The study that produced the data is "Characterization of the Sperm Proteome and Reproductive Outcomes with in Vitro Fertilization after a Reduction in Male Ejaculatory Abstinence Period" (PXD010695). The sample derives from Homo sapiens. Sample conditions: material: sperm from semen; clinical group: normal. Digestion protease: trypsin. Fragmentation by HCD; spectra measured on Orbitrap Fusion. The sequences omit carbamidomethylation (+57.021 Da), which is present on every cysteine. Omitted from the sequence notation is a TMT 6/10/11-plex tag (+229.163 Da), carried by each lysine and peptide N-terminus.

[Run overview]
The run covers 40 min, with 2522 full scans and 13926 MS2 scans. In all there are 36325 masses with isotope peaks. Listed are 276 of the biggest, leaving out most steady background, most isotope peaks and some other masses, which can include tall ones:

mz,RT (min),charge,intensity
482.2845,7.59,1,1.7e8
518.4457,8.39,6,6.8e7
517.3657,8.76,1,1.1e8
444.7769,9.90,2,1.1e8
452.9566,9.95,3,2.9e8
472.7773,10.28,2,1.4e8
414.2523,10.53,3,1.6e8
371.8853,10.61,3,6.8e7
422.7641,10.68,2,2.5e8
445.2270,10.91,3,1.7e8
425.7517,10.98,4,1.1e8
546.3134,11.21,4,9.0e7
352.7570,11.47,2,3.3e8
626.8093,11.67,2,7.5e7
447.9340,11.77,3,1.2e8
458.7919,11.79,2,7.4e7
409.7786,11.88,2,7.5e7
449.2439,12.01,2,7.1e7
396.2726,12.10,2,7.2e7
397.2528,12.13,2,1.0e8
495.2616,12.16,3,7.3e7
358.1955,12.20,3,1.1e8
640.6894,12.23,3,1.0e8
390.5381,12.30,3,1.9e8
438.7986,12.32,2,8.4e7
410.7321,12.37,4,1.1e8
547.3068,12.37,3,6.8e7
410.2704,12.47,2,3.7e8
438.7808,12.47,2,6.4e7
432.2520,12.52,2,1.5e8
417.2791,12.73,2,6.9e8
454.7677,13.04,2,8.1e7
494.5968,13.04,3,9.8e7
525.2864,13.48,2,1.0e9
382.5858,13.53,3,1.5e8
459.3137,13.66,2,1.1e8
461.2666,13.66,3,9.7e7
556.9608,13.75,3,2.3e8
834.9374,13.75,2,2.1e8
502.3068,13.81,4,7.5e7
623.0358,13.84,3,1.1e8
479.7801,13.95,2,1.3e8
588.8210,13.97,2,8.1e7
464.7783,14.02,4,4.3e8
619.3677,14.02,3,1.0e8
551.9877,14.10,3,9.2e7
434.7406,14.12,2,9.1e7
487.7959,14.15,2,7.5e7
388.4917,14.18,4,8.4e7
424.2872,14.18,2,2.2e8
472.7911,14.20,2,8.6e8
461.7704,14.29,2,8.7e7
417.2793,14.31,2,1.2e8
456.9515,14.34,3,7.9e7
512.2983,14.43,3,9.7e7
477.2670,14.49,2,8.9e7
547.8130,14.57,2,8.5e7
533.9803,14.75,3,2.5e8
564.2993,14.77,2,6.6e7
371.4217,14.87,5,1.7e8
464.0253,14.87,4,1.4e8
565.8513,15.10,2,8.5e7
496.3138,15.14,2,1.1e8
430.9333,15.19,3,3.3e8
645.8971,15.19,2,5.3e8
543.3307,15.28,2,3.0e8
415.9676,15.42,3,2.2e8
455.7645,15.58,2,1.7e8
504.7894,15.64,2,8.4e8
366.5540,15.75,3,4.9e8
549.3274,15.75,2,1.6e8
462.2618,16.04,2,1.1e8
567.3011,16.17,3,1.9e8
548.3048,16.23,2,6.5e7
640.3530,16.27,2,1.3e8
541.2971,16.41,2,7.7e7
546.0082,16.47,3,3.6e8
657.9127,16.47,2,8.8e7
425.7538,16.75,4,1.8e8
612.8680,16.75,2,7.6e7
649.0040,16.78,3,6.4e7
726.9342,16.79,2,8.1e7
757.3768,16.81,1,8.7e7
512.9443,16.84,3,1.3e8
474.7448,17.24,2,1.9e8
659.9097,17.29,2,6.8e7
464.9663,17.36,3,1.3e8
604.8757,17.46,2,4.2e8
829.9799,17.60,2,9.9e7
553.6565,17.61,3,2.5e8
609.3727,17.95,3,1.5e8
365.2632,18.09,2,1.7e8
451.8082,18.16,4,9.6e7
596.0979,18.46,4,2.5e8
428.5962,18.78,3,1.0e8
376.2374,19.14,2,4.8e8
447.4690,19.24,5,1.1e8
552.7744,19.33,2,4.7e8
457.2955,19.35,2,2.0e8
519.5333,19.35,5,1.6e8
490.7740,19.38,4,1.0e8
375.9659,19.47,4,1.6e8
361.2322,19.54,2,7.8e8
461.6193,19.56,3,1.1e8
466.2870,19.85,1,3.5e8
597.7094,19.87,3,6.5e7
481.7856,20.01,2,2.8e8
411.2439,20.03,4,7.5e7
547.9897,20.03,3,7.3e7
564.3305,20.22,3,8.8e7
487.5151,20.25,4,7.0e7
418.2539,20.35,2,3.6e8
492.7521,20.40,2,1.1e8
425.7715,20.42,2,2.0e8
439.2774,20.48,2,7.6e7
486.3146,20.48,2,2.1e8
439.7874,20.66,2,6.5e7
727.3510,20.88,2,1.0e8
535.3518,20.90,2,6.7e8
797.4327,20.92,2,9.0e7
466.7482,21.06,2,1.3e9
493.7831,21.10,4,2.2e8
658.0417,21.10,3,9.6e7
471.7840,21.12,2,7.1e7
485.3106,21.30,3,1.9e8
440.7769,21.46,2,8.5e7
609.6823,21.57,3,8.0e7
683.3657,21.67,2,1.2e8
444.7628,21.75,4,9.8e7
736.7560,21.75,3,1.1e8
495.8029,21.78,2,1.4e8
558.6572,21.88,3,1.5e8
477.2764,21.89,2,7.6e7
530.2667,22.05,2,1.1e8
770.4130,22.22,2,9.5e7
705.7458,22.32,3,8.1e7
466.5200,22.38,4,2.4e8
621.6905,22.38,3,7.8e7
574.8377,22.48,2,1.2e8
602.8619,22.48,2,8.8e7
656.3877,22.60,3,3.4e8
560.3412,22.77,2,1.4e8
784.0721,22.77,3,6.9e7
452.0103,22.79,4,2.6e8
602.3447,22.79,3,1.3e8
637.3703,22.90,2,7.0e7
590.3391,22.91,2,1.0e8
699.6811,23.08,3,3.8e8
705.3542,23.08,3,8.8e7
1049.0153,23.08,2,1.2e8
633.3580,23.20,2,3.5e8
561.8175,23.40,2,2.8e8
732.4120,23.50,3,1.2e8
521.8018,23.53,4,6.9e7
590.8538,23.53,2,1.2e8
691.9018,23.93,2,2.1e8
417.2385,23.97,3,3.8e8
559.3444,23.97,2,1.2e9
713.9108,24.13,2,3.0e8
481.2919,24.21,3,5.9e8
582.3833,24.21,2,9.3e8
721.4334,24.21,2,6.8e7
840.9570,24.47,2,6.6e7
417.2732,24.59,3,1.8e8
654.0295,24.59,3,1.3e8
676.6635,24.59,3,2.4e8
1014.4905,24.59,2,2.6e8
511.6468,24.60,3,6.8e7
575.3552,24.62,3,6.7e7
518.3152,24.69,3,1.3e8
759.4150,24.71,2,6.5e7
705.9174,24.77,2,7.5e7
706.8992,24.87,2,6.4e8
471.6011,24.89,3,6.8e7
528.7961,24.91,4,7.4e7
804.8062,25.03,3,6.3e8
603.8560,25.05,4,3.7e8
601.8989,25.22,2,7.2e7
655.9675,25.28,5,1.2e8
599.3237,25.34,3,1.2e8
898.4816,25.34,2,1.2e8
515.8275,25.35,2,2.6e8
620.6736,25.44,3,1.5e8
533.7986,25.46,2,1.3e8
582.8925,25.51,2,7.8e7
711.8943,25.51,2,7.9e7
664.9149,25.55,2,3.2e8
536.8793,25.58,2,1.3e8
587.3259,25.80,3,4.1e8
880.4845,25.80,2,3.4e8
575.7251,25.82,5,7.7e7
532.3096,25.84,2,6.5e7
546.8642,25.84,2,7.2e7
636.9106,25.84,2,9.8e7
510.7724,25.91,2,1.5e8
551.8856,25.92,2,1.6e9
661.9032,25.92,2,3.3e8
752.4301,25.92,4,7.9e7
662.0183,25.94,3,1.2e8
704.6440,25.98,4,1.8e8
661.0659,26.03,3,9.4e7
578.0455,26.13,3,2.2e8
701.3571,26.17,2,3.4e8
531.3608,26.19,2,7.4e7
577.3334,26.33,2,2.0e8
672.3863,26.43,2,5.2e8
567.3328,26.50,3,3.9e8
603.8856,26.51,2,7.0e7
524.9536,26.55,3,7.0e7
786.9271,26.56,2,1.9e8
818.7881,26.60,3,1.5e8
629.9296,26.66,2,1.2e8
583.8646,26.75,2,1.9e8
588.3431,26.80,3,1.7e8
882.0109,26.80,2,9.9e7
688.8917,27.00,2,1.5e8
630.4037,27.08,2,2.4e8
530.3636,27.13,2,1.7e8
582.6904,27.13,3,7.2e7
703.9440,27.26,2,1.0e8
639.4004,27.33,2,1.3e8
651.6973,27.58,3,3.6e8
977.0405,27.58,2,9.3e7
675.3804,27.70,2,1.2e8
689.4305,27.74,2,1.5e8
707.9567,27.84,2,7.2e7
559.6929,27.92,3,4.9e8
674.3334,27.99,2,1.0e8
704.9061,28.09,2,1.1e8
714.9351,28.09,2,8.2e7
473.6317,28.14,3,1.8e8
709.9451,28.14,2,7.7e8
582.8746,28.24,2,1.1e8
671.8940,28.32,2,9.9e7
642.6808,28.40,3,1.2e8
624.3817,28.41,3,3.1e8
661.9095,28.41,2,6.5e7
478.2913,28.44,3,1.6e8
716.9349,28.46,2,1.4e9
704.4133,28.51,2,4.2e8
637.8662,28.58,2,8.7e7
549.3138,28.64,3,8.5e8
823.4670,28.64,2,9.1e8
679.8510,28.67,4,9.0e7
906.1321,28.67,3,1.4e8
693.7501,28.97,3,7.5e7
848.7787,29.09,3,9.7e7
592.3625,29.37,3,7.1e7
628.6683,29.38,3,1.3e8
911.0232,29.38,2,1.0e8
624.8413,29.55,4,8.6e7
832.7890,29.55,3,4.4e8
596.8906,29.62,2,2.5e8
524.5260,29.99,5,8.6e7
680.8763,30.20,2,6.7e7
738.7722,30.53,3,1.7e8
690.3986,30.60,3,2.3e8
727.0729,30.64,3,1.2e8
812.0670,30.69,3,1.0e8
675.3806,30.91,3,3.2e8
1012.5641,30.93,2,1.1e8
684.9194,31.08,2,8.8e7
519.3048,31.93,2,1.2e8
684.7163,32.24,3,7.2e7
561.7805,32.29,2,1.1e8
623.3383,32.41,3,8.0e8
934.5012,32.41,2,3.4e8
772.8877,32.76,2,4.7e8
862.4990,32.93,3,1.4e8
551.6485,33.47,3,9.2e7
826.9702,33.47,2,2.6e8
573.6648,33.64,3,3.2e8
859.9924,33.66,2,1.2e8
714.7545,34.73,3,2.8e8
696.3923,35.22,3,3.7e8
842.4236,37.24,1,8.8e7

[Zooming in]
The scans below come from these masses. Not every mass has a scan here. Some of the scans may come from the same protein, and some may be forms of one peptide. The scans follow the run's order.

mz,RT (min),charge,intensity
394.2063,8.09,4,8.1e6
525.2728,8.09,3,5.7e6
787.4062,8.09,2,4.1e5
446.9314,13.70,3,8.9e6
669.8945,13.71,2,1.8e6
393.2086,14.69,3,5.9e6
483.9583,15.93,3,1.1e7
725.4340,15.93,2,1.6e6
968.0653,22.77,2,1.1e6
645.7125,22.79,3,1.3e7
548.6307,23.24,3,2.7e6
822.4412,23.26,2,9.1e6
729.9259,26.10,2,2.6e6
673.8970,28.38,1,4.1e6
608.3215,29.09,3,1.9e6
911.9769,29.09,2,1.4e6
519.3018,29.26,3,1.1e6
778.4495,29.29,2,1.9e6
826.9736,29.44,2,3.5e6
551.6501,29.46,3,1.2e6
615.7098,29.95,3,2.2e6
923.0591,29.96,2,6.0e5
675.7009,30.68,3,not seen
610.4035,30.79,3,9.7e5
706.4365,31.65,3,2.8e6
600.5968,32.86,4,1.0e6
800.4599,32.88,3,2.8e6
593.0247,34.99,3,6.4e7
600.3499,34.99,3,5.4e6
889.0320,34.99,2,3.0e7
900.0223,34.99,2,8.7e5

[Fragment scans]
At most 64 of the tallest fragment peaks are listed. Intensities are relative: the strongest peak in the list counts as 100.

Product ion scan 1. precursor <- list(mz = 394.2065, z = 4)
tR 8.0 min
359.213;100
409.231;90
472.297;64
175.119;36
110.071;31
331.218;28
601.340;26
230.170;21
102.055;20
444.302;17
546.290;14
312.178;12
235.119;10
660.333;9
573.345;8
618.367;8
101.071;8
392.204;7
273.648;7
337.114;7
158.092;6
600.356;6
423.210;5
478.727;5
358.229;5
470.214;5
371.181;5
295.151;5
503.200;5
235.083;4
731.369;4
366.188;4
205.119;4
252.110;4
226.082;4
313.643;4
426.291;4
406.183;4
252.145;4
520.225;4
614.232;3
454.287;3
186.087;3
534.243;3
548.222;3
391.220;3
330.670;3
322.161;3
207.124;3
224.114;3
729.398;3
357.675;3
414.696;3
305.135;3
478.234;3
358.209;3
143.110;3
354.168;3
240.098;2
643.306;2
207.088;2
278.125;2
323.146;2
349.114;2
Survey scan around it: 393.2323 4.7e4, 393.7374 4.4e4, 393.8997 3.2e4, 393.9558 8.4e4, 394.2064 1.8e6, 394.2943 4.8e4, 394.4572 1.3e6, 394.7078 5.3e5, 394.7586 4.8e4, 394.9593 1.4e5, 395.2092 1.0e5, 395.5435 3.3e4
Peak identities: y1 (175.12) | y2 (312.18) | y3 (409.23) | y3(2+) (205.12) | y4 (546.29) | y4(2+) (273.65) | y5 (660.33) | y5(2+) (330.67) | y6 (731.37) | y6(2+) (366.19) | y7(2+) (423.21) | b1 (359.21) | b2 (472.30) | b3 (601.34) | b4 (729.40) | y1-17 (158.09) | y2-17 (295.15) | y3-18 (391.22) | y3-17 (392.20) | y5-17 (643.31) | y6-17(2+) (357.68) | y7-17(2+) (414.70) | y8-17(2+) (478.73) | b2-18 (454.29) | a1 (331.22) | a2 (444.30) | a3 (573.35) | internal NA (186.09) | internal HP-28 (207.12) | internal NH-28 (224.11) | internal HP (235.12) | internal NH (252.11) | internal ANH (323.15) | Q immonium (101.07) | E immonium (102.06) | H immonium (110.07) | whole tag (230.17)
Peptide call: ELEQNANHPHR
Reliability: almost certain

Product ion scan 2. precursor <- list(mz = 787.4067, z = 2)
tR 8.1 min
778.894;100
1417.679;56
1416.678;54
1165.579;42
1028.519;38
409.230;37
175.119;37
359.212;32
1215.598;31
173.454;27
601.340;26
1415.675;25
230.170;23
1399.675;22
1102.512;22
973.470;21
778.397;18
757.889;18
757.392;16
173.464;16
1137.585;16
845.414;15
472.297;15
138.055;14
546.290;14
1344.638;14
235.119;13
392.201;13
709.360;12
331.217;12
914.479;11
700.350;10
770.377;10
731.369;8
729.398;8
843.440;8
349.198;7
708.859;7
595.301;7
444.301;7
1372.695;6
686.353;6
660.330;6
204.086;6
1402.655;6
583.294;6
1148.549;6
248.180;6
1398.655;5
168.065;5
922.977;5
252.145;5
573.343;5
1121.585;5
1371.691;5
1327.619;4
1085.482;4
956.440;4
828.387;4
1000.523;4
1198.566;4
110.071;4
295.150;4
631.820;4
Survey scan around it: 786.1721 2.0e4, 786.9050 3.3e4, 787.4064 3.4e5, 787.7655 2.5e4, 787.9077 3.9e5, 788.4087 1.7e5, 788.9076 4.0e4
The same neutral mass as scan 1, at another charge and at about the same time. The peaks in common include that scan's b2, b3, b4, y1, y3, y4, y5 and y6.
Peak identities: y1 (175.12) | y3 (409.23) | y4 (546.29) | y5 (660.33) | y6 (731.37) | y7 (845.41) | y8 (973.47) | y9 (1102.51) | y10 (1215.60) | b1 (359.21) | b2 (472.30) | b3 (601.34) | b4 (729.40) | b5 (843.44) | b6 (914.48) | b7 (1028.52) | b8 (1165.58) | b8(2+) (583.29) | b9(2+) (631.82) | b10(2+) (700.35) | y2-17 (295.15) | y3-17 (392.20) | y7-17 (828.39) | y8-17 (956.44) | y9-17 (1085.48) | y10-17 (1198.57) | b8-17 (1148.55) | a1 (331.22) | a2 (444.30) | a3 (573.34) | a7 (1000.52) | a8 (1137.59) | precursor-18(2+) (778.40) | precursor-17(2+) (778.89) | internal HP (235.12) | H immonium (110.07) | whole tag (230.17)
Peptide call: ELEQNANHPHR
Reliability: almost certain

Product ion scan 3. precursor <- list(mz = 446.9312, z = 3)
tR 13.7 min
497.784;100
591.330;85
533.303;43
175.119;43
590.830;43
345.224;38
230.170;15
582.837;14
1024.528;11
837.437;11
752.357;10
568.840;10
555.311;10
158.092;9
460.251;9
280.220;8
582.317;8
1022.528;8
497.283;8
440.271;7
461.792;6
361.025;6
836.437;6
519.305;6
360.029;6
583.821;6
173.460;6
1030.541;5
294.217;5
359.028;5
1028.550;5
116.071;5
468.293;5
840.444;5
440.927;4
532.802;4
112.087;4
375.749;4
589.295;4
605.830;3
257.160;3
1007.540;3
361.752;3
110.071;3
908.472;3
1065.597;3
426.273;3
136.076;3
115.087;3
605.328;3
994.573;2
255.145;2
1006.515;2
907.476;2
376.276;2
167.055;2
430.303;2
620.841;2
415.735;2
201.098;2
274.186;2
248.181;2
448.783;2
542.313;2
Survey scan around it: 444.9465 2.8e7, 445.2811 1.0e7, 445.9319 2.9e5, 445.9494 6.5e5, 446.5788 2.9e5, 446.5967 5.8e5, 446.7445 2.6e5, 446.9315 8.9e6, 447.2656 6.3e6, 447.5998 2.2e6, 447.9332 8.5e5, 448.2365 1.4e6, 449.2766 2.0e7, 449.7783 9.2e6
Peak identities: y1 (175.12) | y2 (274.19) | y3 (345.22) | y4 (460.25) | y5 (589.30) | y6 (752.36) | b1(2+) (294.22) | b2(2+) (375.75) | b3(2+) (440.27) | b4(2+) (497.78) | b5 (1065.60) | b5(2+) (533.30) | b6(2+) (582.84) | y1-17 (158.09) | y2-17 (257.16) | precursor-18(3+) (440.93) | R-17 immonium (112.09) | Y immonium (136.08) | whole tag (230.17)
Peptide call: KYEDAVR
Reliability: almost certain

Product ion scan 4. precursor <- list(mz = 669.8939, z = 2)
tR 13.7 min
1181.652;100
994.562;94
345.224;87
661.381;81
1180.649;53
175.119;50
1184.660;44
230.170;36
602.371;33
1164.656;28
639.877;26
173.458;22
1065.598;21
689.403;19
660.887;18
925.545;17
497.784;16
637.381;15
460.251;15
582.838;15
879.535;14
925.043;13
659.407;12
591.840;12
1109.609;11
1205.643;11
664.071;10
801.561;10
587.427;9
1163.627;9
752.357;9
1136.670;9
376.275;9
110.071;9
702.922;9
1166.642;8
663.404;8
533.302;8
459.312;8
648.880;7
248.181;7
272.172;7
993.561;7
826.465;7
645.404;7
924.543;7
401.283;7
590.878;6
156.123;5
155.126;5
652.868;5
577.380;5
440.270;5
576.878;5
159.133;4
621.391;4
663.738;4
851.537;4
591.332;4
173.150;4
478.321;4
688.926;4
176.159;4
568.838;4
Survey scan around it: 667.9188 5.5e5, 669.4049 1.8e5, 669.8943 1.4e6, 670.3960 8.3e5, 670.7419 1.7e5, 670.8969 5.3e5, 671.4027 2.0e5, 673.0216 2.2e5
Same neutral mass as scan 3, in a different charge state and at about the same time. Shared peaks include that scan's b4(2+), b5, b5(2+), b6(2+), y1, y3, y4 and y6.
Peak identities: y1 (175.12) | y3 (345.22) | y4 (460.25) | y6 (752.36) | b1 (587.43) | b3 (879.54) | b4 (994.56) | b4(2+) (497.78) | b5 (1065.60) | b5(2+) (533.30) | b6 (1164.66) | b6(2+) (582.84) | a3 (851.54) | a6 (1136.67) | precursor-18(2+) (660.89) | precursor-17(2+) (661.38) | whole tag (230.17)
Peptide call: KYEDAVR
Reliability: highly likely
Probably mixed in: TLKPGPGAHSPEK, charge 3, m/z 669.41; its peaks: y1 (376.28) | y3 (602.37) | y4 (689.40) | b3 (801.56) | y5 (826.47) | y10 (1205.64)

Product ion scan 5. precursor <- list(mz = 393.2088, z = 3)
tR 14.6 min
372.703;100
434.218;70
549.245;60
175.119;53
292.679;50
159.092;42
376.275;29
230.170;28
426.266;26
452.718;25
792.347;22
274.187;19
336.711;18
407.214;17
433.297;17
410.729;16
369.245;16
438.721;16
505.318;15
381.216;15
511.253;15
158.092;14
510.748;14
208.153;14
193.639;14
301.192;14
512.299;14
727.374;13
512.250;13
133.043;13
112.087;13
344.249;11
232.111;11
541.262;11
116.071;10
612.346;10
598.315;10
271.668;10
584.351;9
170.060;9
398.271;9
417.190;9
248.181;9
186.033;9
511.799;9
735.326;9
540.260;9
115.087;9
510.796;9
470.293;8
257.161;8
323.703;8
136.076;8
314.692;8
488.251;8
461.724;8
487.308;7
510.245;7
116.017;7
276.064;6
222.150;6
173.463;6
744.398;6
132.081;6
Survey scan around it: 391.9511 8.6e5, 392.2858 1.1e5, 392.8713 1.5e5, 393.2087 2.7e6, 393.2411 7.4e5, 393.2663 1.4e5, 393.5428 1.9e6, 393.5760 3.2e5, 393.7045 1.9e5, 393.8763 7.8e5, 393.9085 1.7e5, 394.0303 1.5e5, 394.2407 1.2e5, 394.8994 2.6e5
Peak identities: y1 (175.12) | y2 (274.19) | y3 (434.22) | y4 (549.25) | y5 (735.33) | y6 (792.35) | b1(2+) (193.64) | b2(2+) (222.15) | b4 (744.40) | b4(2+) (372.70) | b5(2+) (452.72) | y1-17 (158.09) | y2-17 (257.16) | y3-17 (417.19) | b2-17 (426.27) | b3-17 (612.35) | b4-17 (727.37) | internal DC (276.06) | R-17 immonium (112.09) | C(cam) immonium (133.04) | W immonium (159.09) | whole tag (230.17)
Peptide call: RGWDCVR
Reliability: almost certain

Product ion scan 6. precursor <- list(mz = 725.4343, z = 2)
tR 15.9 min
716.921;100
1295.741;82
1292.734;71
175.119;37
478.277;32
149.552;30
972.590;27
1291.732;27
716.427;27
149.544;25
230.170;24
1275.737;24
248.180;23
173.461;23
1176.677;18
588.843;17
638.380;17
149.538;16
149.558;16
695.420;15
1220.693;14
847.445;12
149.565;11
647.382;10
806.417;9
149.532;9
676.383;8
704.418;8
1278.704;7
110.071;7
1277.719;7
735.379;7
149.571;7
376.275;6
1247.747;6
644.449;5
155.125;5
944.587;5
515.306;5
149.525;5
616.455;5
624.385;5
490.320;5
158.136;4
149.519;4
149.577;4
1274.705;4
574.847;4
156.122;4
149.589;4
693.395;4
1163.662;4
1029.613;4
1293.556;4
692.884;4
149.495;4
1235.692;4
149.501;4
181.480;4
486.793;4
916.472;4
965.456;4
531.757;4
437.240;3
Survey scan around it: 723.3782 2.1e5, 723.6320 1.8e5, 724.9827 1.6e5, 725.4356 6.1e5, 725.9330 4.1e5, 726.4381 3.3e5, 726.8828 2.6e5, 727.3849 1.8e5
Peak identities: y1 (175.12) | y4 (478.28) | y7 (735.38) | y8 (806.42) | y9 (1163.66) | b2 (644.45) | b6 (972.59) | b6(2+) (486.79) | b7 (1029.61) | b7(2+) (515.31) | b8 (1176.68) | b8(2+) (588.84) | b9 (1275.74) | b9(2+) (638.38) | a2 (616.46) | a6 (944.59) | a9 (1247.75) | precursor-18(2+) (716.43) | precursor-17(2+) (716.92) | whole tag (230.17)
Peptide call: GKAGAEGFVR
Reliability: almost certain

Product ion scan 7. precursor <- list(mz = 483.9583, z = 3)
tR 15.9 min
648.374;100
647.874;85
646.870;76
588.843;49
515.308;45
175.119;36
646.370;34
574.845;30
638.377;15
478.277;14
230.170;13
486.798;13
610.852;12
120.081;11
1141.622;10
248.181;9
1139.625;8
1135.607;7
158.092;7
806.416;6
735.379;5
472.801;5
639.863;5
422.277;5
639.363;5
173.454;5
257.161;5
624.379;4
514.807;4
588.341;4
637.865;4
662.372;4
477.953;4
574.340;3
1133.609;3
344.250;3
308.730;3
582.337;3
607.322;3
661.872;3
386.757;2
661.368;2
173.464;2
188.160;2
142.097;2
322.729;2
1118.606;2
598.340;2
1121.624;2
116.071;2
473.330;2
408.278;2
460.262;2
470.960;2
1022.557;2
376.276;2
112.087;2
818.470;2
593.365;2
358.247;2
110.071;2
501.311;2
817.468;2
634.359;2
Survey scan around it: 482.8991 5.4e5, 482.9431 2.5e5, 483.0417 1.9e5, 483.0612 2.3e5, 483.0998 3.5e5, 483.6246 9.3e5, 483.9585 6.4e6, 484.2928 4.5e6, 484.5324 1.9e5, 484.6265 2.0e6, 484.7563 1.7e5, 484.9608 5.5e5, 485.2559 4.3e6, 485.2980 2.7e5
The same neutral mass as scan 6, in a different charge state and at about the same time. The peaks in common include that scan's b6(2+), b7(2+), b8(2+), b9(2+), y1, y4, y7 and y8.
Peak identities: y1 (175.12) | y4 (478.28) | y5 (607.32) | y7 (735.38) | y8 (806.42) | y9(2+) (582.34) | b2(2+) (322.73) | b3(2+) (358.25) | b4(2+) (386.76) | b5(2+) (422.28) | b6(2+) (486.80) | b7(2+) (515.31) | b8(2+) (588.84) | b9(2+) (638.38) | y1-17 (158.09) | y2-17 (257.16) | precursor-18(3+) (477.95) | R-17 immonium (112.09) | F immonium (120.08) | whole tag (230.17)
Peptide call: GKAGAEGFVR
Reliability: almost certain

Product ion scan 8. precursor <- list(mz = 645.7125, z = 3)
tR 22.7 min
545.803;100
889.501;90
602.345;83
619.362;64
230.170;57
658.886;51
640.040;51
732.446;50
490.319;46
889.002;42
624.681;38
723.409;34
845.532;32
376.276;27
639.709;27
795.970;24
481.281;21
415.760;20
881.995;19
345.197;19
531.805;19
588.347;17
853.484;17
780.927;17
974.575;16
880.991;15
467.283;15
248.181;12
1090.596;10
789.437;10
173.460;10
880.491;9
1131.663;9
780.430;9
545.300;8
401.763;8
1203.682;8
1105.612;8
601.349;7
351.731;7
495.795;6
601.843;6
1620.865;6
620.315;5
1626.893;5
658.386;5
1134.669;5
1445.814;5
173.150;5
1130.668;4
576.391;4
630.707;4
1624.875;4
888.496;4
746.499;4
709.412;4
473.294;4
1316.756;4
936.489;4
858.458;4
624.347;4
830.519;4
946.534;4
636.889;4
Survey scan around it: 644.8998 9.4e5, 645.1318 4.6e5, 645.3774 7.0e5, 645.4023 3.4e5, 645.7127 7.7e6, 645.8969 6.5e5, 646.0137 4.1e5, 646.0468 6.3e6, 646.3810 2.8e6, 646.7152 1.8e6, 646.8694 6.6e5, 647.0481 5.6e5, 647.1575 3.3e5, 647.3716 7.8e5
Peak identities: y1 (376.28) | y2 (490.32) | y3 (619.36) | y4 (732.45) | y5 (845.53) | y6 (974.58) | y7 (1105.61) | y9(2+) (795.97) | b1 (345.20) | b2(2+) (351.73) | b3 (830.52) | b3(2+) (415.76) | b4(2+) (481.28) | b5 (1090.60) | b5(2+) (545.80) | b6 (1203.68) | b6(2+) (602.35) | b7 (1316.76) | b7(2+) (658.89) | b8 (1445.81) | b8(2+) (723.41) | b9(2+) (780.43) | y2-17 (473.29) | y3-18 (601.35) | precursor-18(3+) (639.71) | precursor-17(3+) (640.04) | whole tag (230.17)
Peptide call: DKQMELLENK
Reliability: almost certain

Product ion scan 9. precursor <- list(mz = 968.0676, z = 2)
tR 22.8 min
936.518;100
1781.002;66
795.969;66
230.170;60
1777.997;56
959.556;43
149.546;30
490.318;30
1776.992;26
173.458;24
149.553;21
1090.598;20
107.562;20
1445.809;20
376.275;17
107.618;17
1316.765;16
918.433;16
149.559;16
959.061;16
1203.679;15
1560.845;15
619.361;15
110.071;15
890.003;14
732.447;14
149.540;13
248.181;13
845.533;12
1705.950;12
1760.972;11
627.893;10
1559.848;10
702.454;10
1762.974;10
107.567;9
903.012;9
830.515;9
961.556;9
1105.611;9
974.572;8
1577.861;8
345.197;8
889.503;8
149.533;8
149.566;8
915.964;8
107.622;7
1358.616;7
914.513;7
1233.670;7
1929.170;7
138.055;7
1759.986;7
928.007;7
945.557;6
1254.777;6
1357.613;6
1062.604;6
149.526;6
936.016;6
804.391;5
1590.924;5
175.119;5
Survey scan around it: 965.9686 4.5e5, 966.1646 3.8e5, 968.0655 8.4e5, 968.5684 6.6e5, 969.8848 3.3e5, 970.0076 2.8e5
The same neutral mass as scan 8, at another charge and at about the same time. Recurring here: scan 8's y1, y2, y3, y4, y5, y6, y7 and y9(2+).
Peak identities: y1 (376.28) | y2 (490.32) | y3 (619.36) | y4 (732.45) | y5 (845.53) | y6 (974.57) | y7 (1105.61) | y8 (1233.67) | y9 (1590.92) | y9(2+) (795.97) | b1 (345.20) | b2 (702.45) | b3 (830.52) | b4 (961.56) | b5 (1090.60) | b6 (1203.68) | b7 (1316.77) | b8 (1445.81) | b9 (1559.85) | a5 (1062.60) | precursor-18(2+) (959.06) | precursor-17(2+) (959.56) | whole tag (230.17) | b9 iso1 (1560.85)
Peptide call: DKQMELLENK
Reliability: almost certain

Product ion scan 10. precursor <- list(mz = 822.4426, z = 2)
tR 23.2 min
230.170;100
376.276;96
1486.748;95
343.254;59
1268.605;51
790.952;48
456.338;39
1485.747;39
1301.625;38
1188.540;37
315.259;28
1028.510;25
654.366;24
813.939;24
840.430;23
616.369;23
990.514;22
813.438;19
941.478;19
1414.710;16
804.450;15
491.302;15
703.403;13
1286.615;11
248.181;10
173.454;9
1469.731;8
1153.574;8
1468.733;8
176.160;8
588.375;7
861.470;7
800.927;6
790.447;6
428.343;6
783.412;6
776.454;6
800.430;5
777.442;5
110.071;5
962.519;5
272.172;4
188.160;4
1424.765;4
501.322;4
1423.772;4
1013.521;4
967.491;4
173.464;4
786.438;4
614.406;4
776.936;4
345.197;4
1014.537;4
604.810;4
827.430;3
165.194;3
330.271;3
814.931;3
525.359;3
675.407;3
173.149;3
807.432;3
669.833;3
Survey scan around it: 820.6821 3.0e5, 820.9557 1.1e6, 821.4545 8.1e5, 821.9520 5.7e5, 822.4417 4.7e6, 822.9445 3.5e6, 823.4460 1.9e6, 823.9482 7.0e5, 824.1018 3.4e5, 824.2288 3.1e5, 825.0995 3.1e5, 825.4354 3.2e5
Peak identities: y1 (376.28) | y2 (491.30) | y3 (654.37) | y4 (783.41) | y5 (840.43) | y6 (941.48) | y7 (1028.51) | y8 (1188.54) | y9 (1301.63) | b1 (343.25) | b2 (456.34) | b3 (616.37) | b4 (703.40) | b5 (804.45) | b6 (861.47) | b7 (990.51) | b8 (1153.57) | b9 (1268.61) | b5-18 (786.44) | a1 (315.26) | a2 (428.34) | a3 (588.38) | a4 (675.41) | a5 (776.45) | a7 (962.52) | precursor-18(2+) (813.44) | whole tag (230.17) | precursor-18(2+) iso1 (813.94)
Peptide call: LLCSTGEYDK
Reliability: almost certain

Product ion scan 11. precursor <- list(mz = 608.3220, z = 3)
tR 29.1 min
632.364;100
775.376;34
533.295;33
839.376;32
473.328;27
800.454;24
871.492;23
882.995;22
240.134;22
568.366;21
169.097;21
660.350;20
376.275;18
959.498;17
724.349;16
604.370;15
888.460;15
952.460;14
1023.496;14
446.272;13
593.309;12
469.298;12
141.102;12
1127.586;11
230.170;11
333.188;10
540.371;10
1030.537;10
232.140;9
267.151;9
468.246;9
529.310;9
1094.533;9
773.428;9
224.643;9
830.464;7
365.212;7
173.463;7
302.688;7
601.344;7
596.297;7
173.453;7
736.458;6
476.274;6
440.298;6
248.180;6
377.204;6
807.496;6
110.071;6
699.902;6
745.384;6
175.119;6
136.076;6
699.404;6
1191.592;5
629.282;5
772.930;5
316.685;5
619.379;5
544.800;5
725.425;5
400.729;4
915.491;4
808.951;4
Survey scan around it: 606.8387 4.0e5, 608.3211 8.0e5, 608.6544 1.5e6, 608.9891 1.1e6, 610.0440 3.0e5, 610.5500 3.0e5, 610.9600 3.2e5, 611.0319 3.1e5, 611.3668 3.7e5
Peak identities: y1 (175.12) | y2 (232.14) | y3 (333.19) | y4 (446.27) | y5 (593.31) | y6 (724.35) | y7 (839.38) | y8 (952.46) | y9 (1023.50) | y10 (1094.53) | y11 (1191.59) | y11(2+) (596.30) | b1 (377.20) | b2 (476.27) | b3 (533.30) | b4 (632.36) | b6 (800.45) | b7 (871.49) | y5-64 (529.31) | y6-64 (660.35) | y7-64 (775.38) | y8-64 (888.46) | y9-64 (959.50) | y10-64 (1030.54) | y11-64 (1127.59) | b3-64 (469.30) | b4-64 (568.37) | b6-64 (736.46) | b7-64 (807.50) | a4 (604.37) | internal PA-28 (141.10) | internal PA (169.10) | internal PAA (240.13) | internal PAALD (468.25) | whole tag (230.17)
Peptide call: M(ox)VGVPAALDMM(ox)LTGR
Reliability: highly likely
Not ruled out: M(ox)VGVPAALDM(ox)MLTGR, less likely
Same sequence; the site is what is uncertain.

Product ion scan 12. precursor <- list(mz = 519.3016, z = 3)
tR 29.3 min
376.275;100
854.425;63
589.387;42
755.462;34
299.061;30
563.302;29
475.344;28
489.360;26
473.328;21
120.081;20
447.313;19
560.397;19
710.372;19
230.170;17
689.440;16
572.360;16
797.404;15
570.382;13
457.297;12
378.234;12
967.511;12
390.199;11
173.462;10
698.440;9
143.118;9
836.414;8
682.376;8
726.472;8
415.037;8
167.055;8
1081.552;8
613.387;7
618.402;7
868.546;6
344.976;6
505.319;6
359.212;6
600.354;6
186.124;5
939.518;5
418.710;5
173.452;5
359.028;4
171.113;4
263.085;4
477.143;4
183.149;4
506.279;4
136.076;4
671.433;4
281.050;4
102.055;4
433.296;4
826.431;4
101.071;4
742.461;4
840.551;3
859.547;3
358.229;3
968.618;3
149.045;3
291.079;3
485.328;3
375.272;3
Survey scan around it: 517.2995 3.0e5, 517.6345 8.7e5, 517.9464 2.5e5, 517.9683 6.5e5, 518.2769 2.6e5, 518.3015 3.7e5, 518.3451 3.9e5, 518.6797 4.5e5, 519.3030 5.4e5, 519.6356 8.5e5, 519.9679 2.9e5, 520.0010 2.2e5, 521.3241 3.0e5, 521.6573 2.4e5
Peak identities: y1 (376.28) | y2 (475.34) | y3 (589.39) | b1 (359.21) | b2 (506.28) | b3 (563.30) | b4 (710.37) | b5 (797.40) | b6 (854.43) | b7 (967.51) | b8 (1081.55) | y3-17 (572.36) | y5-17 (742.46) | b6-18 (836.41) | a4 (682.38) | a6 (826.43) | a7 (939.52) | internal GL-28 (143.12) | internal GL (171.11) | E immonium (102.06) | F immonium (120.08) | whole tag (230.17)
Peptide call: EFGFSGLNVK
Reliability: almost certain

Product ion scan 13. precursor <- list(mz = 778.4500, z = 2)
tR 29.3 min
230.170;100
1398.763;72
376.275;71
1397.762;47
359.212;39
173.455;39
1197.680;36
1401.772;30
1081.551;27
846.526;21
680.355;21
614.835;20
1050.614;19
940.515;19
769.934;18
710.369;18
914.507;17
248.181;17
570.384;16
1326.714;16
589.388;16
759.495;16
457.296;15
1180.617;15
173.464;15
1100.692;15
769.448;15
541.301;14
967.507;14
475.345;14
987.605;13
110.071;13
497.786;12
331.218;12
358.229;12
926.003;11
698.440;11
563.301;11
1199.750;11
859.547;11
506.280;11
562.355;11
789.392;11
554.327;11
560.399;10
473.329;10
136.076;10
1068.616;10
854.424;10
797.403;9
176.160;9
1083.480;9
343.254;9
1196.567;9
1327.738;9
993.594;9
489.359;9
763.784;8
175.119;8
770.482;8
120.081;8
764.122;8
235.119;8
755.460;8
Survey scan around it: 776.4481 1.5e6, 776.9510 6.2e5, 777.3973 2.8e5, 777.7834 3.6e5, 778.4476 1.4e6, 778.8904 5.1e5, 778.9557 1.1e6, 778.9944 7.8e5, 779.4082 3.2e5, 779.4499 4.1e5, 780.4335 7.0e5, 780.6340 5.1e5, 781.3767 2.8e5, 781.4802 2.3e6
The same neutral mass as scan 12, at another charge and at about the same time. The peaks in common include that scan's b4, b5, b6, b7, b8, y1, y2 and y3.
Peak identities: y1 (376.28) | y2 (475.35) | y3 (589.39) | y5 (759.50) | y6 (846.53) | y7 (993.59) | y8 (1050.61) | y9 (1197.68) | b1 (359.21) | b2 (506.28) | b3 (563.30) | b4 (710.37) | b5 (797.40) | b6 (854.42) | b7 (967.51) | b8 (1081.55) | b9 (1180.62) | a1 (331.22) | precursor-18(2+) (769.45) | precursor-17(2+) (769.93) | F immonium (120.08) | whole tag (230.17)
Peptide call: EFGFSGLNVK
Reliability: almost certain

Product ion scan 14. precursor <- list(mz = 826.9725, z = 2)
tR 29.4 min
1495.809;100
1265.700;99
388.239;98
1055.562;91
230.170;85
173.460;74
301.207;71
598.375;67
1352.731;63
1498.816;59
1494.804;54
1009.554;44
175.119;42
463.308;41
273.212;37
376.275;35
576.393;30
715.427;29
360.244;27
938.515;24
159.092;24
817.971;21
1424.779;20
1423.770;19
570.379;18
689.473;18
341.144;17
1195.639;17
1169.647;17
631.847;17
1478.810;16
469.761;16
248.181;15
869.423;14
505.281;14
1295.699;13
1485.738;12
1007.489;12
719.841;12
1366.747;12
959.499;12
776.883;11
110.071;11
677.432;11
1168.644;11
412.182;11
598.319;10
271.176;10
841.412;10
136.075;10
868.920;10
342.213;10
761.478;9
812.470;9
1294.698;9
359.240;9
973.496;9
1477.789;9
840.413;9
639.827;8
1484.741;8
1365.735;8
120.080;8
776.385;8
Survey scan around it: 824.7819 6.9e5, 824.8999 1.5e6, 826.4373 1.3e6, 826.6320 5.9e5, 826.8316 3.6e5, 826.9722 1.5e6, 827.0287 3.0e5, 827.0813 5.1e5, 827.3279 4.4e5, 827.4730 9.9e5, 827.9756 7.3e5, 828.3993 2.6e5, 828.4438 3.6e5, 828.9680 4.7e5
Peak identities: y1 (175.12) | y3 (359.24) | y6 (715.43) | y9 (1055.56) | y10 (1168.64) | y11 (1265.70) | y12 (1352.73) | b1 (301.21) | b2 (388.24) | b4 (598.38) | b7 (938.52) | b8 (1009.55) | b9 (1195.64) | b10 (1294.70) | b11 (1365.74) | b12 (1478.81) | y2-17 (271.18) | y3-17 (342.21) | a1 (273.21) | a2 (360.24) | a4 (570.38) | precursor-18(2+) (817.97) | internal PNE (341.14) | internal PNEA (412.18) | W immonium (159.09) | whole tag (230.17) | b10 iso1 (1295.70) | b11 iso1 (1366.75)
Peptide call: ASPLPNEAWVALR
Reliability: almost certain

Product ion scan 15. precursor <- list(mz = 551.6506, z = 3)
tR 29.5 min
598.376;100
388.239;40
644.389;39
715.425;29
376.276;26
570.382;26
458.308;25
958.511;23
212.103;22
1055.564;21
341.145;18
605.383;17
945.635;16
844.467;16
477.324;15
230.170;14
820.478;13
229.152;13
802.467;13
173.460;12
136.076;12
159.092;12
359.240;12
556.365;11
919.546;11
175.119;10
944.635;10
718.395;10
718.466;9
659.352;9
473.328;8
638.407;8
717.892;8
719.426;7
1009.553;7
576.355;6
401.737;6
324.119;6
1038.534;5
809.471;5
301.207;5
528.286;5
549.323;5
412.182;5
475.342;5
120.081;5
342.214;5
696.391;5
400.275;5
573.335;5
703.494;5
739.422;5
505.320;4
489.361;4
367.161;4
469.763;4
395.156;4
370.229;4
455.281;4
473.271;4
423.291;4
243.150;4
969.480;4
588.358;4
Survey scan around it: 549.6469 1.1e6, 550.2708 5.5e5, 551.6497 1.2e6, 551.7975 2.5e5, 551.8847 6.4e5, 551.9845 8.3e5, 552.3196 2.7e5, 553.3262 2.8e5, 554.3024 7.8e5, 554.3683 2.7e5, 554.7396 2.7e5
Same neutral mass as scan 14, at another charge and at about the same time. The peaks in common include scan 14's b1, b2, b4, b8, y1, y3, y6 and y9.
Peak identities: y1 (175.12) | y3 (359.24) | y4 (458.31) | y5 (644.39) | y6 (715.43) | y7 (844.47) | y8 (958.51) | y9 (1055.56) | y9(2+) (528.29) | b1 (301.21) | b2 (388.24) | b4 (598.38) | b6 (809.47) | b8 (1009.55) | y3-17 (342.21) | y9-17 (1038.53) | b2-18 (370.23) | a4 (570.38) | internal PN (212.10) | internal PNE (341.15) | internal PNEA (412.18) | W immonium (159.09) | whole tag (230.17)
Peptide call: ASPLPNEAWVALR
Reliability: almost certain

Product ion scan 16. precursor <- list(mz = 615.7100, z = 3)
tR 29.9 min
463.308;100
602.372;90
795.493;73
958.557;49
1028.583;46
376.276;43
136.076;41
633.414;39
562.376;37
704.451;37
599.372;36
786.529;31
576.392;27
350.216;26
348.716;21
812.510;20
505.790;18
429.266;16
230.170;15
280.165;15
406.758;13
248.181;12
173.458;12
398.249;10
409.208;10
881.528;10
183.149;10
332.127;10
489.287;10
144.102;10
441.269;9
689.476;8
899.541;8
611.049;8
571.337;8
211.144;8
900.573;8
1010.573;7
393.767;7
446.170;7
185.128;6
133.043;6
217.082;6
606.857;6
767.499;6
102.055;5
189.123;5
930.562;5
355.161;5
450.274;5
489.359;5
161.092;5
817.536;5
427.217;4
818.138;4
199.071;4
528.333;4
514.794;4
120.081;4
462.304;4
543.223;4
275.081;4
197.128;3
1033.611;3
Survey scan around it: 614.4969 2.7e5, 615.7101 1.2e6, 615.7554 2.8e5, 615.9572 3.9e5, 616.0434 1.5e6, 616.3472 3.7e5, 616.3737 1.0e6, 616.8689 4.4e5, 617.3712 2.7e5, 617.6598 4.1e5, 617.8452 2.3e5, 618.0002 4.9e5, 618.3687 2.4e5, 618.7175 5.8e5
Peak identities: y1 (376.28) | y2 (463.31) | y3 (562.38) | y4 (633.41) | y5 (704.45) | y6 (817.54) | y8 (1033.61) | b3 (489.29) | b4 (602.37) | b6 (812.51) | b7 (899.54) | b8 (1028.58) | b7-18 (881.53) | b8-18 (1010.57) | internal LP-28 (183.15) | internal AL (185.13) | internal SE-18 (199.07) | internal LP (211.14) | internal SE (217.08) | internal PISE (427.22) | E immonium (102.06) | whole tag (230.17)
Peptide call: TSALPISEIAAVSK
Reliability: almost certain

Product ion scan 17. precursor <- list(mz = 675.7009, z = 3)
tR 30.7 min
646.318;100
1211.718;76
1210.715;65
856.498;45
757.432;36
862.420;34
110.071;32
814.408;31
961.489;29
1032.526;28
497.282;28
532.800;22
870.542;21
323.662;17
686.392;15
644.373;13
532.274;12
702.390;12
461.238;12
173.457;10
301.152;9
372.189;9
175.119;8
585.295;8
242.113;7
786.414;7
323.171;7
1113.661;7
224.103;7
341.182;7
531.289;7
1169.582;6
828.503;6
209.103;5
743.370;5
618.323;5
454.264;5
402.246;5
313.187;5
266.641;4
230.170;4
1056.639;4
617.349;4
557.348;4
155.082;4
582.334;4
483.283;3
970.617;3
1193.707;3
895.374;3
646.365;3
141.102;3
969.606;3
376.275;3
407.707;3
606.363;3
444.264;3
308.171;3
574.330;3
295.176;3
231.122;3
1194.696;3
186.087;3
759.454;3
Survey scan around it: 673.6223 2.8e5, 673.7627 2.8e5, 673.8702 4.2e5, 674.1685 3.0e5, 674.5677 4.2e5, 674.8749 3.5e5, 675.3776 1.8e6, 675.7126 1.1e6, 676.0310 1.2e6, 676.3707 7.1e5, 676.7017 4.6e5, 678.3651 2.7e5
Peak identities: y1 (175.12) | y5 (574.33) | y7 (702.39) | y8 (862.42) | y9 (961.49) | y10 (1032.53) | y11 (1169.58) | y11(2+) (585.30) | b2 (444.26) | b3 (557.35) | b4 (686.39) | b5 (757.43) | b6 (856.50) | b7(2+) (497.28) | b8(2+) (532.80) | b9(2+) (582.33) | a6 (828.50) | internal AVH (308.17) | H immonium (110.07) | whole tag (230.17)
Peptide call: DVLEAVHAVCGAASQLR
Reliability: almost certain
Probably mixed in: ACANPAPGSVILLENLR, charge 3, m/z 675.38; its peaks: y3 (402.25) | b2 (461.24) | y4 (531.29) | b3 (532.27) | y5 (644.37) | b4 (646.32) | b5 (743.37) | b6 (814.41) | y7 (870.54) | y8 (969.61) | y9 (1056.64) | y10 (1113.66) | y11 (1210.72)

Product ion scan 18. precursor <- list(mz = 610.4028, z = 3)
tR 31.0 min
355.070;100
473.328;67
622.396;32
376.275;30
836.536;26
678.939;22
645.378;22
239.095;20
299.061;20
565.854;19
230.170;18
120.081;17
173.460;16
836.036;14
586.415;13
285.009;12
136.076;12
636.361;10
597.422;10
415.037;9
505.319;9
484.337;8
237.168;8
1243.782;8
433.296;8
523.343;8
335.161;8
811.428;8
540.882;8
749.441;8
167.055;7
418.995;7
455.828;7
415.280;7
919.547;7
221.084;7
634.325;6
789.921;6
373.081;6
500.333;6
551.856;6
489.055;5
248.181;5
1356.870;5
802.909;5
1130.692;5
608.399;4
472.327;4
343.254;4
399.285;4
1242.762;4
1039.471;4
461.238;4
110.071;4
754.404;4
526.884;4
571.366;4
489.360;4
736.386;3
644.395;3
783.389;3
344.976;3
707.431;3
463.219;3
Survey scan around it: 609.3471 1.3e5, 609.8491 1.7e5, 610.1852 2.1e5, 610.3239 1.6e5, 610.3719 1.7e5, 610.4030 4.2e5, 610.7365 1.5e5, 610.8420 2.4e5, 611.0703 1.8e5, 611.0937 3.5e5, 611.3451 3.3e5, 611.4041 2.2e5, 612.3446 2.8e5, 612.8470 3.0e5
Peak identities: y1 (376.28) | y2 (473.33) | y2(2+) (237.17) | y3 (586.42) | b1 (343.25) | b3(2+) (415.28) | b5(2+) (500.33) | b6 (1130.69) | b6(2+) (565.85) | b7 (1243.78) | b7(2+) (622.40) | b8 (1356.87) | b8(2+) (678.94) | whole tag (230.17)
Peptide call: IKELGMLIPK
Reliability: almost certain

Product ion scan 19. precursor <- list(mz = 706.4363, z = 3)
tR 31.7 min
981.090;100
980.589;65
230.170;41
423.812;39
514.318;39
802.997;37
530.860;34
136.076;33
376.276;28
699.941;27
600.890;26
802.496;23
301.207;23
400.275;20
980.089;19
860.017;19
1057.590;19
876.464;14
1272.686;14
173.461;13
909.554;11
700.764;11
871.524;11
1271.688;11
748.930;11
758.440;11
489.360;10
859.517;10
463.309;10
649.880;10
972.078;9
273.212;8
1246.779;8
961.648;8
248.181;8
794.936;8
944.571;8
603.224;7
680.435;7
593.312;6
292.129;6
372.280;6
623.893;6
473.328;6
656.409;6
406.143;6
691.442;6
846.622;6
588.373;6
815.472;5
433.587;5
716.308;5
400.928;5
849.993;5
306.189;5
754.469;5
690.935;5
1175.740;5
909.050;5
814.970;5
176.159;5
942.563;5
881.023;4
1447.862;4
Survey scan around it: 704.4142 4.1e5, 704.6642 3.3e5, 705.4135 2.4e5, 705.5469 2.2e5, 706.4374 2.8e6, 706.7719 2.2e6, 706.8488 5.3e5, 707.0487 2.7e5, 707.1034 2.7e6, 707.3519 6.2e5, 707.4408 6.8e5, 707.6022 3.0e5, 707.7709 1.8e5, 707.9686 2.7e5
Peak identities: y1 (376.28) | y2 (489.36) | y3 (846.62) | y3(2+) (423.81) | y4 (961.65) | y5(2+) (530.86) | y6 (1175.74) | y6(2+) (588.37) | y7 (1246.78) | y7(2+) (623.89) | y8(2+) (680.44) | y10(2+) (802.50) | y11(2+) (859.52) | y12(2+) (909.05) | b1 (301.21) | b2 (400.28) | b3 (514.32) | b5 (758.44) | b6 (871.52) | b7 (942.56) | b8 (1057.59) | b10 (1271.69) | b11(2+) (814.97) | a1 (273.21) | a2 (372.28) | precursor-17(3+) (700.76) | whole tag (230.17) | y10(2+) iso1 (803.00) | b11(2+) iso1 (815.47) | y11(2+) iso1 (860.02) | b10 iso1 (1272.69)
Peptide call: AVNPFLADVDKLK
Reliability: almost certain

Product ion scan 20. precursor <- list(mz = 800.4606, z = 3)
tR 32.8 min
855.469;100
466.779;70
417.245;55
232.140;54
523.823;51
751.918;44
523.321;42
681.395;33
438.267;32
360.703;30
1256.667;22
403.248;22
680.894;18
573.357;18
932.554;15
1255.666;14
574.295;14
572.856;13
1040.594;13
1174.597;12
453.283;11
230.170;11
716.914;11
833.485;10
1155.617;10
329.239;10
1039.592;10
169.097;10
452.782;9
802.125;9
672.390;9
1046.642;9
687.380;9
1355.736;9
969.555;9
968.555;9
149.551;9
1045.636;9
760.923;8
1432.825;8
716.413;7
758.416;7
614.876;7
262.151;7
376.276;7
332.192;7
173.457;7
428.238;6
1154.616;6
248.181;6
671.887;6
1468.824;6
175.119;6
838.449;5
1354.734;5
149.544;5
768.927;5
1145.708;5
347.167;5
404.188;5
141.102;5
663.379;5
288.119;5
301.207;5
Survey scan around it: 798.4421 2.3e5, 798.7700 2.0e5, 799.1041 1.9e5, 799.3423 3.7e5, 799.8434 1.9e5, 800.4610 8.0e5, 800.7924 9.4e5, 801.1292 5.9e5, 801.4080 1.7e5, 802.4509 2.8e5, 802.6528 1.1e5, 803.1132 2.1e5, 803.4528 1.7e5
Peak identities: y1 (175.12) | y2 (232.14) | y3 (347.17) | y4 (404.19) | y6 (574.30) | y7 (687.38) | y8 (758.42) | y9 (855.47) | y9(2+) (428.24) | y10 (968.56) | y11 (1039.59) | y12 (1154.62) | y13 (1255.67) | y14 (1354.73) | b1 (301.21) | b2 (438.27) | b4 (663.38) | b4(2+) (332.19) | b5(2+) (360.70) | b6 (833.49) | b6(2+) (417.25) | b7 (932.55) | b7(2+) (466.78) | b8 (1045.64) | b8(2+) (523.32) | b9(2+) (572.86) | b11(2+) (680.89) | b12(2+) (716.41) | y9-17 (838.45) | b11-18(2+) (671.89) | internal PA-28 (141.10) | internal PA (169.10) | internal TDA (288.12) | whole tag (230.17) | b8(2+) iso1 (523.82) | b9(2+) iso1 (573.36) | b12(2+) iso1 (716.91) | y10 iso1 (969.56) | b8 iso1 (1046.64)
Peptide call: AHPQGLVLVTDAIPALGLGN(deam)GR
Reliability: almost certain

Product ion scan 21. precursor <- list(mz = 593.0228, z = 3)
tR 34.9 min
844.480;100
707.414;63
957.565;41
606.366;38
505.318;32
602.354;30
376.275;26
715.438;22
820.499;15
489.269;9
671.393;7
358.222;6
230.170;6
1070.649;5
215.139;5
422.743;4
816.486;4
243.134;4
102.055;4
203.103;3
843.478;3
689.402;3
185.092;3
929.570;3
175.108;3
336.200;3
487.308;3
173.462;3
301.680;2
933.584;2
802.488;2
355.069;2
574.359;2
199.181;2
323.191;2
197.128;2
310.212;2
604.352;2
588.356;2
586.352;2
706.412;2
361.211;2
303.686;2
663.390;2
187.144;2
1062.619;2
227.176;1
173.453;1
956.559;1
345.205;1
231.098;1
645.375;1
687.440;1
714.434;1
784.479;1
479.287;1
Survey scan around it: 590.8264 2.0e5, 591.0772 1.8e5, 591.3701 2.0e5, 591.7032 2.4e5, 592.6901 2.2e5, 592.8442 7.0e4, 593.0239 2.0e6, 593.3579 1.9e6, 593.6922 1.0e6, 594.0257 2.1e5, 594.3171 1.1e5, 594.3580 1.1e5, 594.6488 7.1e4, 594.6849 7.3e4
Peak identities: y1 (376.28) | y2 (505.32) | y3 (606.37) | y3(2+) (303.69) | y4 (707.41) | y5 (820.50) | y6 (933.58) | y7 (1062.62) | y8(2+) (588.36) | b1 (361.21) | b2 (489.27) | b3 (602.35) | b4 (715.44) | b5 (844.48) | b6 (957.57) | b7 (1070.65) | y2-18 (487.31) | y4-18 (689.40) | y4-18(2+) (345.21) | y5-18 (802.49) | a3 (574.36) | a4 (687.44) | a5 (816.49) | a6 (929.57) | internal TT-28 (175.11) | internal TT-18 (185.09) | internal IT-28 (187.14) | internal IT-18 (197.13) | internal LL-28 (199.18) | internal TT (203.10) | internal IT (215.14) | internal LL (227.18) | internal TE (231.10) | internal LE (243.13) | E immonium (102.06) | whole tag (230.17)
Peptide call: MQLLEIITTEK
Reliability: almost certain

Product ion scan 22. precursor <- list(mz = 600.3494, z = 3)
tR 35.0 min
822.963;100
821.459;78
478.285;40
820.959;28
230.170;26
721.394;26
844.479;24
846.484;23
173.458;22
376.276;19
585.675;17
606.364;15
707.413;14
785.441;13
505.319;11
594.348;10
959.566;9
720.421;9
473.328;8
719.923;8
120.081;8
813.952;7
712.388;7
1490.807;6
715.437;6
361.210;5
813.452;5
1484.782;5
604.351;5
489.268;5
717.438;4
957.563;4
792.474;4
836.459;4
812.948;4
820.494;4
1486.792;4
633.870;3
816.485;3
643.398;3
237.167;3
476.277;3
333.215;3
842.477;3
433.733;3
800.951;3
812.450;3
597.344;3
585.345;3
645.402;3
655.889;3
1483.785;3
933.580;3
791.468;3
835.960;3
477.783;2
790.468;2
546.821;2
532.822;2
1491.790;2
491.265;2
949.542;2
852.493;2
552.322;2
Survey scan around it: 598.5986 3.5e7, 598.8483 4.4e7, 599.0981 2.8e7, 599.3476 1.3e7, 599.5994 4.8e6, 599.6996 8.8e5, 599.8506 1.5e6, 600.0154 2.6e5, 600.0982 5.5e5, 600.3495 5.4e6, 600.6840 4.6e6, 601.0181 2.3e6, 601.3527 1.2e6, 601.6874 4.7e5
Peak identities: no assignments
Peptide call: no reliable match

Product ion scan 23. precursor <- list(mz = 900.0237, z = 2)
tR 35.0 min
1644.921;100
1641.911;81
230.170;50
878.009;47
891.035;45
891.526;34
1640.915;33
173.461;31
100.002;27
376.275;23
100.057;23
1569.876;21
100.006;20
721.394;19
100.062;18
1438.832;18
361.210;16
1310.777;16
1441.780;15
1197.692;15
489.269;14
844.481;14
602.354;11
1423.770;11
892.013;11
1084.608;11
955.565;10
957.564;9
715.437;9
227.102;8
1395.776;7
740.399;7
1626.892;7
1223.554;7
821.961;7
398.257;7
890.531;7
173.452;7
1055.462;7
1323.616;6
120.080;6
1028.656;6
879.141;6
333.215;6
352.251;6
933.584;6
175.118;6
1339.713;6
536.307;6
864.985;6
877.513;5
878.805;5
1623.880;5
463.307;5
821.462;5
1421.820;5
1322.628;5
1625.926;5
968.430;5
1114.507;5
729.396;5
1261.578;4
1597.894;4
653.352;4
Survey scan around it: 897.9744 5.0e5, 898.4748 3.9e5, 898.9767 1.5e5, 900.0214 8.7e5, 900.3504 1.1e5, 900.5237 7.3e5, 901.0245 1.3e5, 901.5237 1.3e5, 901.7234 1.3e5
Relative to scan 21, this peptide measures about 21.99 Da heavier. Shared peaks include that scan's b1, b2, b3, b4, b5, b6 and y1. Moved by the same mass: scan 21's y4 to 729.40, y6 to 955.57, y7 to 1084.61.
Peak identities: y1 (376.28) | y4 (729.40) | y6 (955.57) | y7 (1084.61) | y8 (1197.69) | y9 (1310.78) | y10 (1438.83) | b1 (361.21) | b2 (489.27) | b3 (602.35) | b4 (715.44) | b5 (844.48) | b6 (957.56) | b10 (1423.77) | y10-17 (1421.82) | a1 (333.22) | a10 (1395.78) | whole tag (230.17)
Peptide call: MQLLEIITTEK with a sodium ion in place of a proton (+21.982 Da); the site is not settled
Reliability: highly likely

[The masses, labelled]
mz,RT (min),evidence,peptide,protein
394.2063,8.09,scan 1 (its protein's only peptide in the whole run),ELEQNANHPHR,BAG5 (rests on one peptide)
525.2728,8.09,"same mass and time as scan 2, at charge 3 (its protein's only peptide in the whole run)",ELEQNANHPHR,BAG5 (rests on one peptide)
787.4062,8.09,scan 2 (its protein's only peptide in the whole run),ELEQNANHPHR,BAG5 (rests on one peptide)
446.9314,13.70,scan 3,KYEDAVR,SKIC3
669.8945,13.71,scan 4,KYEDAVR,SKIC3
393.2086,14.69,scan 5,RGWDCVR,SPINT1
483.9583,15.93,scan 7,GKAGAEGFVR,HTATIP2
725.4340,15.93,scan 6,GKAGAEGFVR,HTATIP2
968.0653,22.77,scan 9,DKQMELLENK,HTATIP2
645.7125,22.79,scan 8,DKQMELLENK,HTATIP2
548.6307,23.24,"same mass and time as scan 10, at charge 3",LLCSTGEYDK,SKIC3
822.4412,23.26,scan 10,LLCSTGEYDK,SKIC3
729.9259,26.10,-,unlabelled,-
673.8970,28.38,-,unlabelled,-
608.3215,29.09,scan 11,M(ox)VGVPAALDMM(ox)LTGR (site uncertain),HADHA
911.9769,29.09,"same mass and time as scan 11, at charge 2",M(ox)VGVPAALDMM(ox)LTGR (site uncertain),HADHA
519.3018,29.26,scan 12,EFGFSGLNVK,CKAP5
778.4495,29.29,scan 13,EFGFSGLNVK,CKAP5
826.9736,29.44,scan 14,ASPLPNEAWVALR,FBXL8
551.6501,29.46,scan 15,ASPLPNEAWVALR,FBXL8
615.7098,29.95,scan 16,TSALPISEIAAVSK,HADHA
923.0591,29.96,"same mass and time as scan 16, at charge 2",TSALPISEIAAVSK,HADHA
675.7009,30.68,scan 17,DVLEAVHAVCGAASQLR,FBXL8
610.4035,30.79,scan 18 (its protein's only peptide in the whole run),IKELGMLIPK,TFEB (rests on one peptide)
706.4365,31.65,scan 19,AVNPFLADVDKLK,CKAP5
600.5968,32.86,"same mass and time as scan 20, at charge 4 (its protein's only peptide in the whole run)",AHPQGLVLVTDAIPALGLGN(deam)GR,AMDHD2 (rests on one peptide)
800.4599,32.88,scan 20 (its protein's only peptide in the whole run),AHPQGLVLVTDAIPALGLGN(deam)GR,AMDHD2 (rests on one peptide)
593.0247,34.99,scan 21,MQLLEIITTEK,HADHA
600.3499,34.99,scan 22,unlabelled,-
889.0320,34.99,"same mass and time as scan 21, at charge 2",MQLLEIITTEK,HADHA
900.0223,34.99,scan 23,"MQLLEIITTEK plus a sodium ion in place of a proton (+21.982 Da), site not determined",HADHA

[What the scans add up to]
- Scans 3, 4 and 10: 2 peptides of Superkiller complex protein 3 (SKIC3, Q6PGP7). These scans cover residues 287-293 and 1029-1038 of its 1564 residues.
- Scans 6, 7, 8 and 9: 2 peptides of Protein HTATIP2 (HTATIP2, Q9BUP3). These scans cover residues 97-106 and 219-228 of its 242 residues.
- Scans 11, 16, 21 and 23: 3 peptides of Trifunctional enzyme subunit alpha, mitochondrial (HADHA, P40939). These scans cover residues 191-205, 476-489 and 506-516 of its 763 residues.
- Scans 12, 13 and 19: 2 peptides of Cytoskeleton-associated protein 5 (CKAP5, Q14008). These scans cover residues 474-486 and 745-754 of its 2032 residues.
- Scans 14, 15 and 17: 2 peptides of F-box/LRR-repeat protein 8 (FBXL8, Q96CD0). These scans cover residues 122-138 and 234-246 of its 374 residues.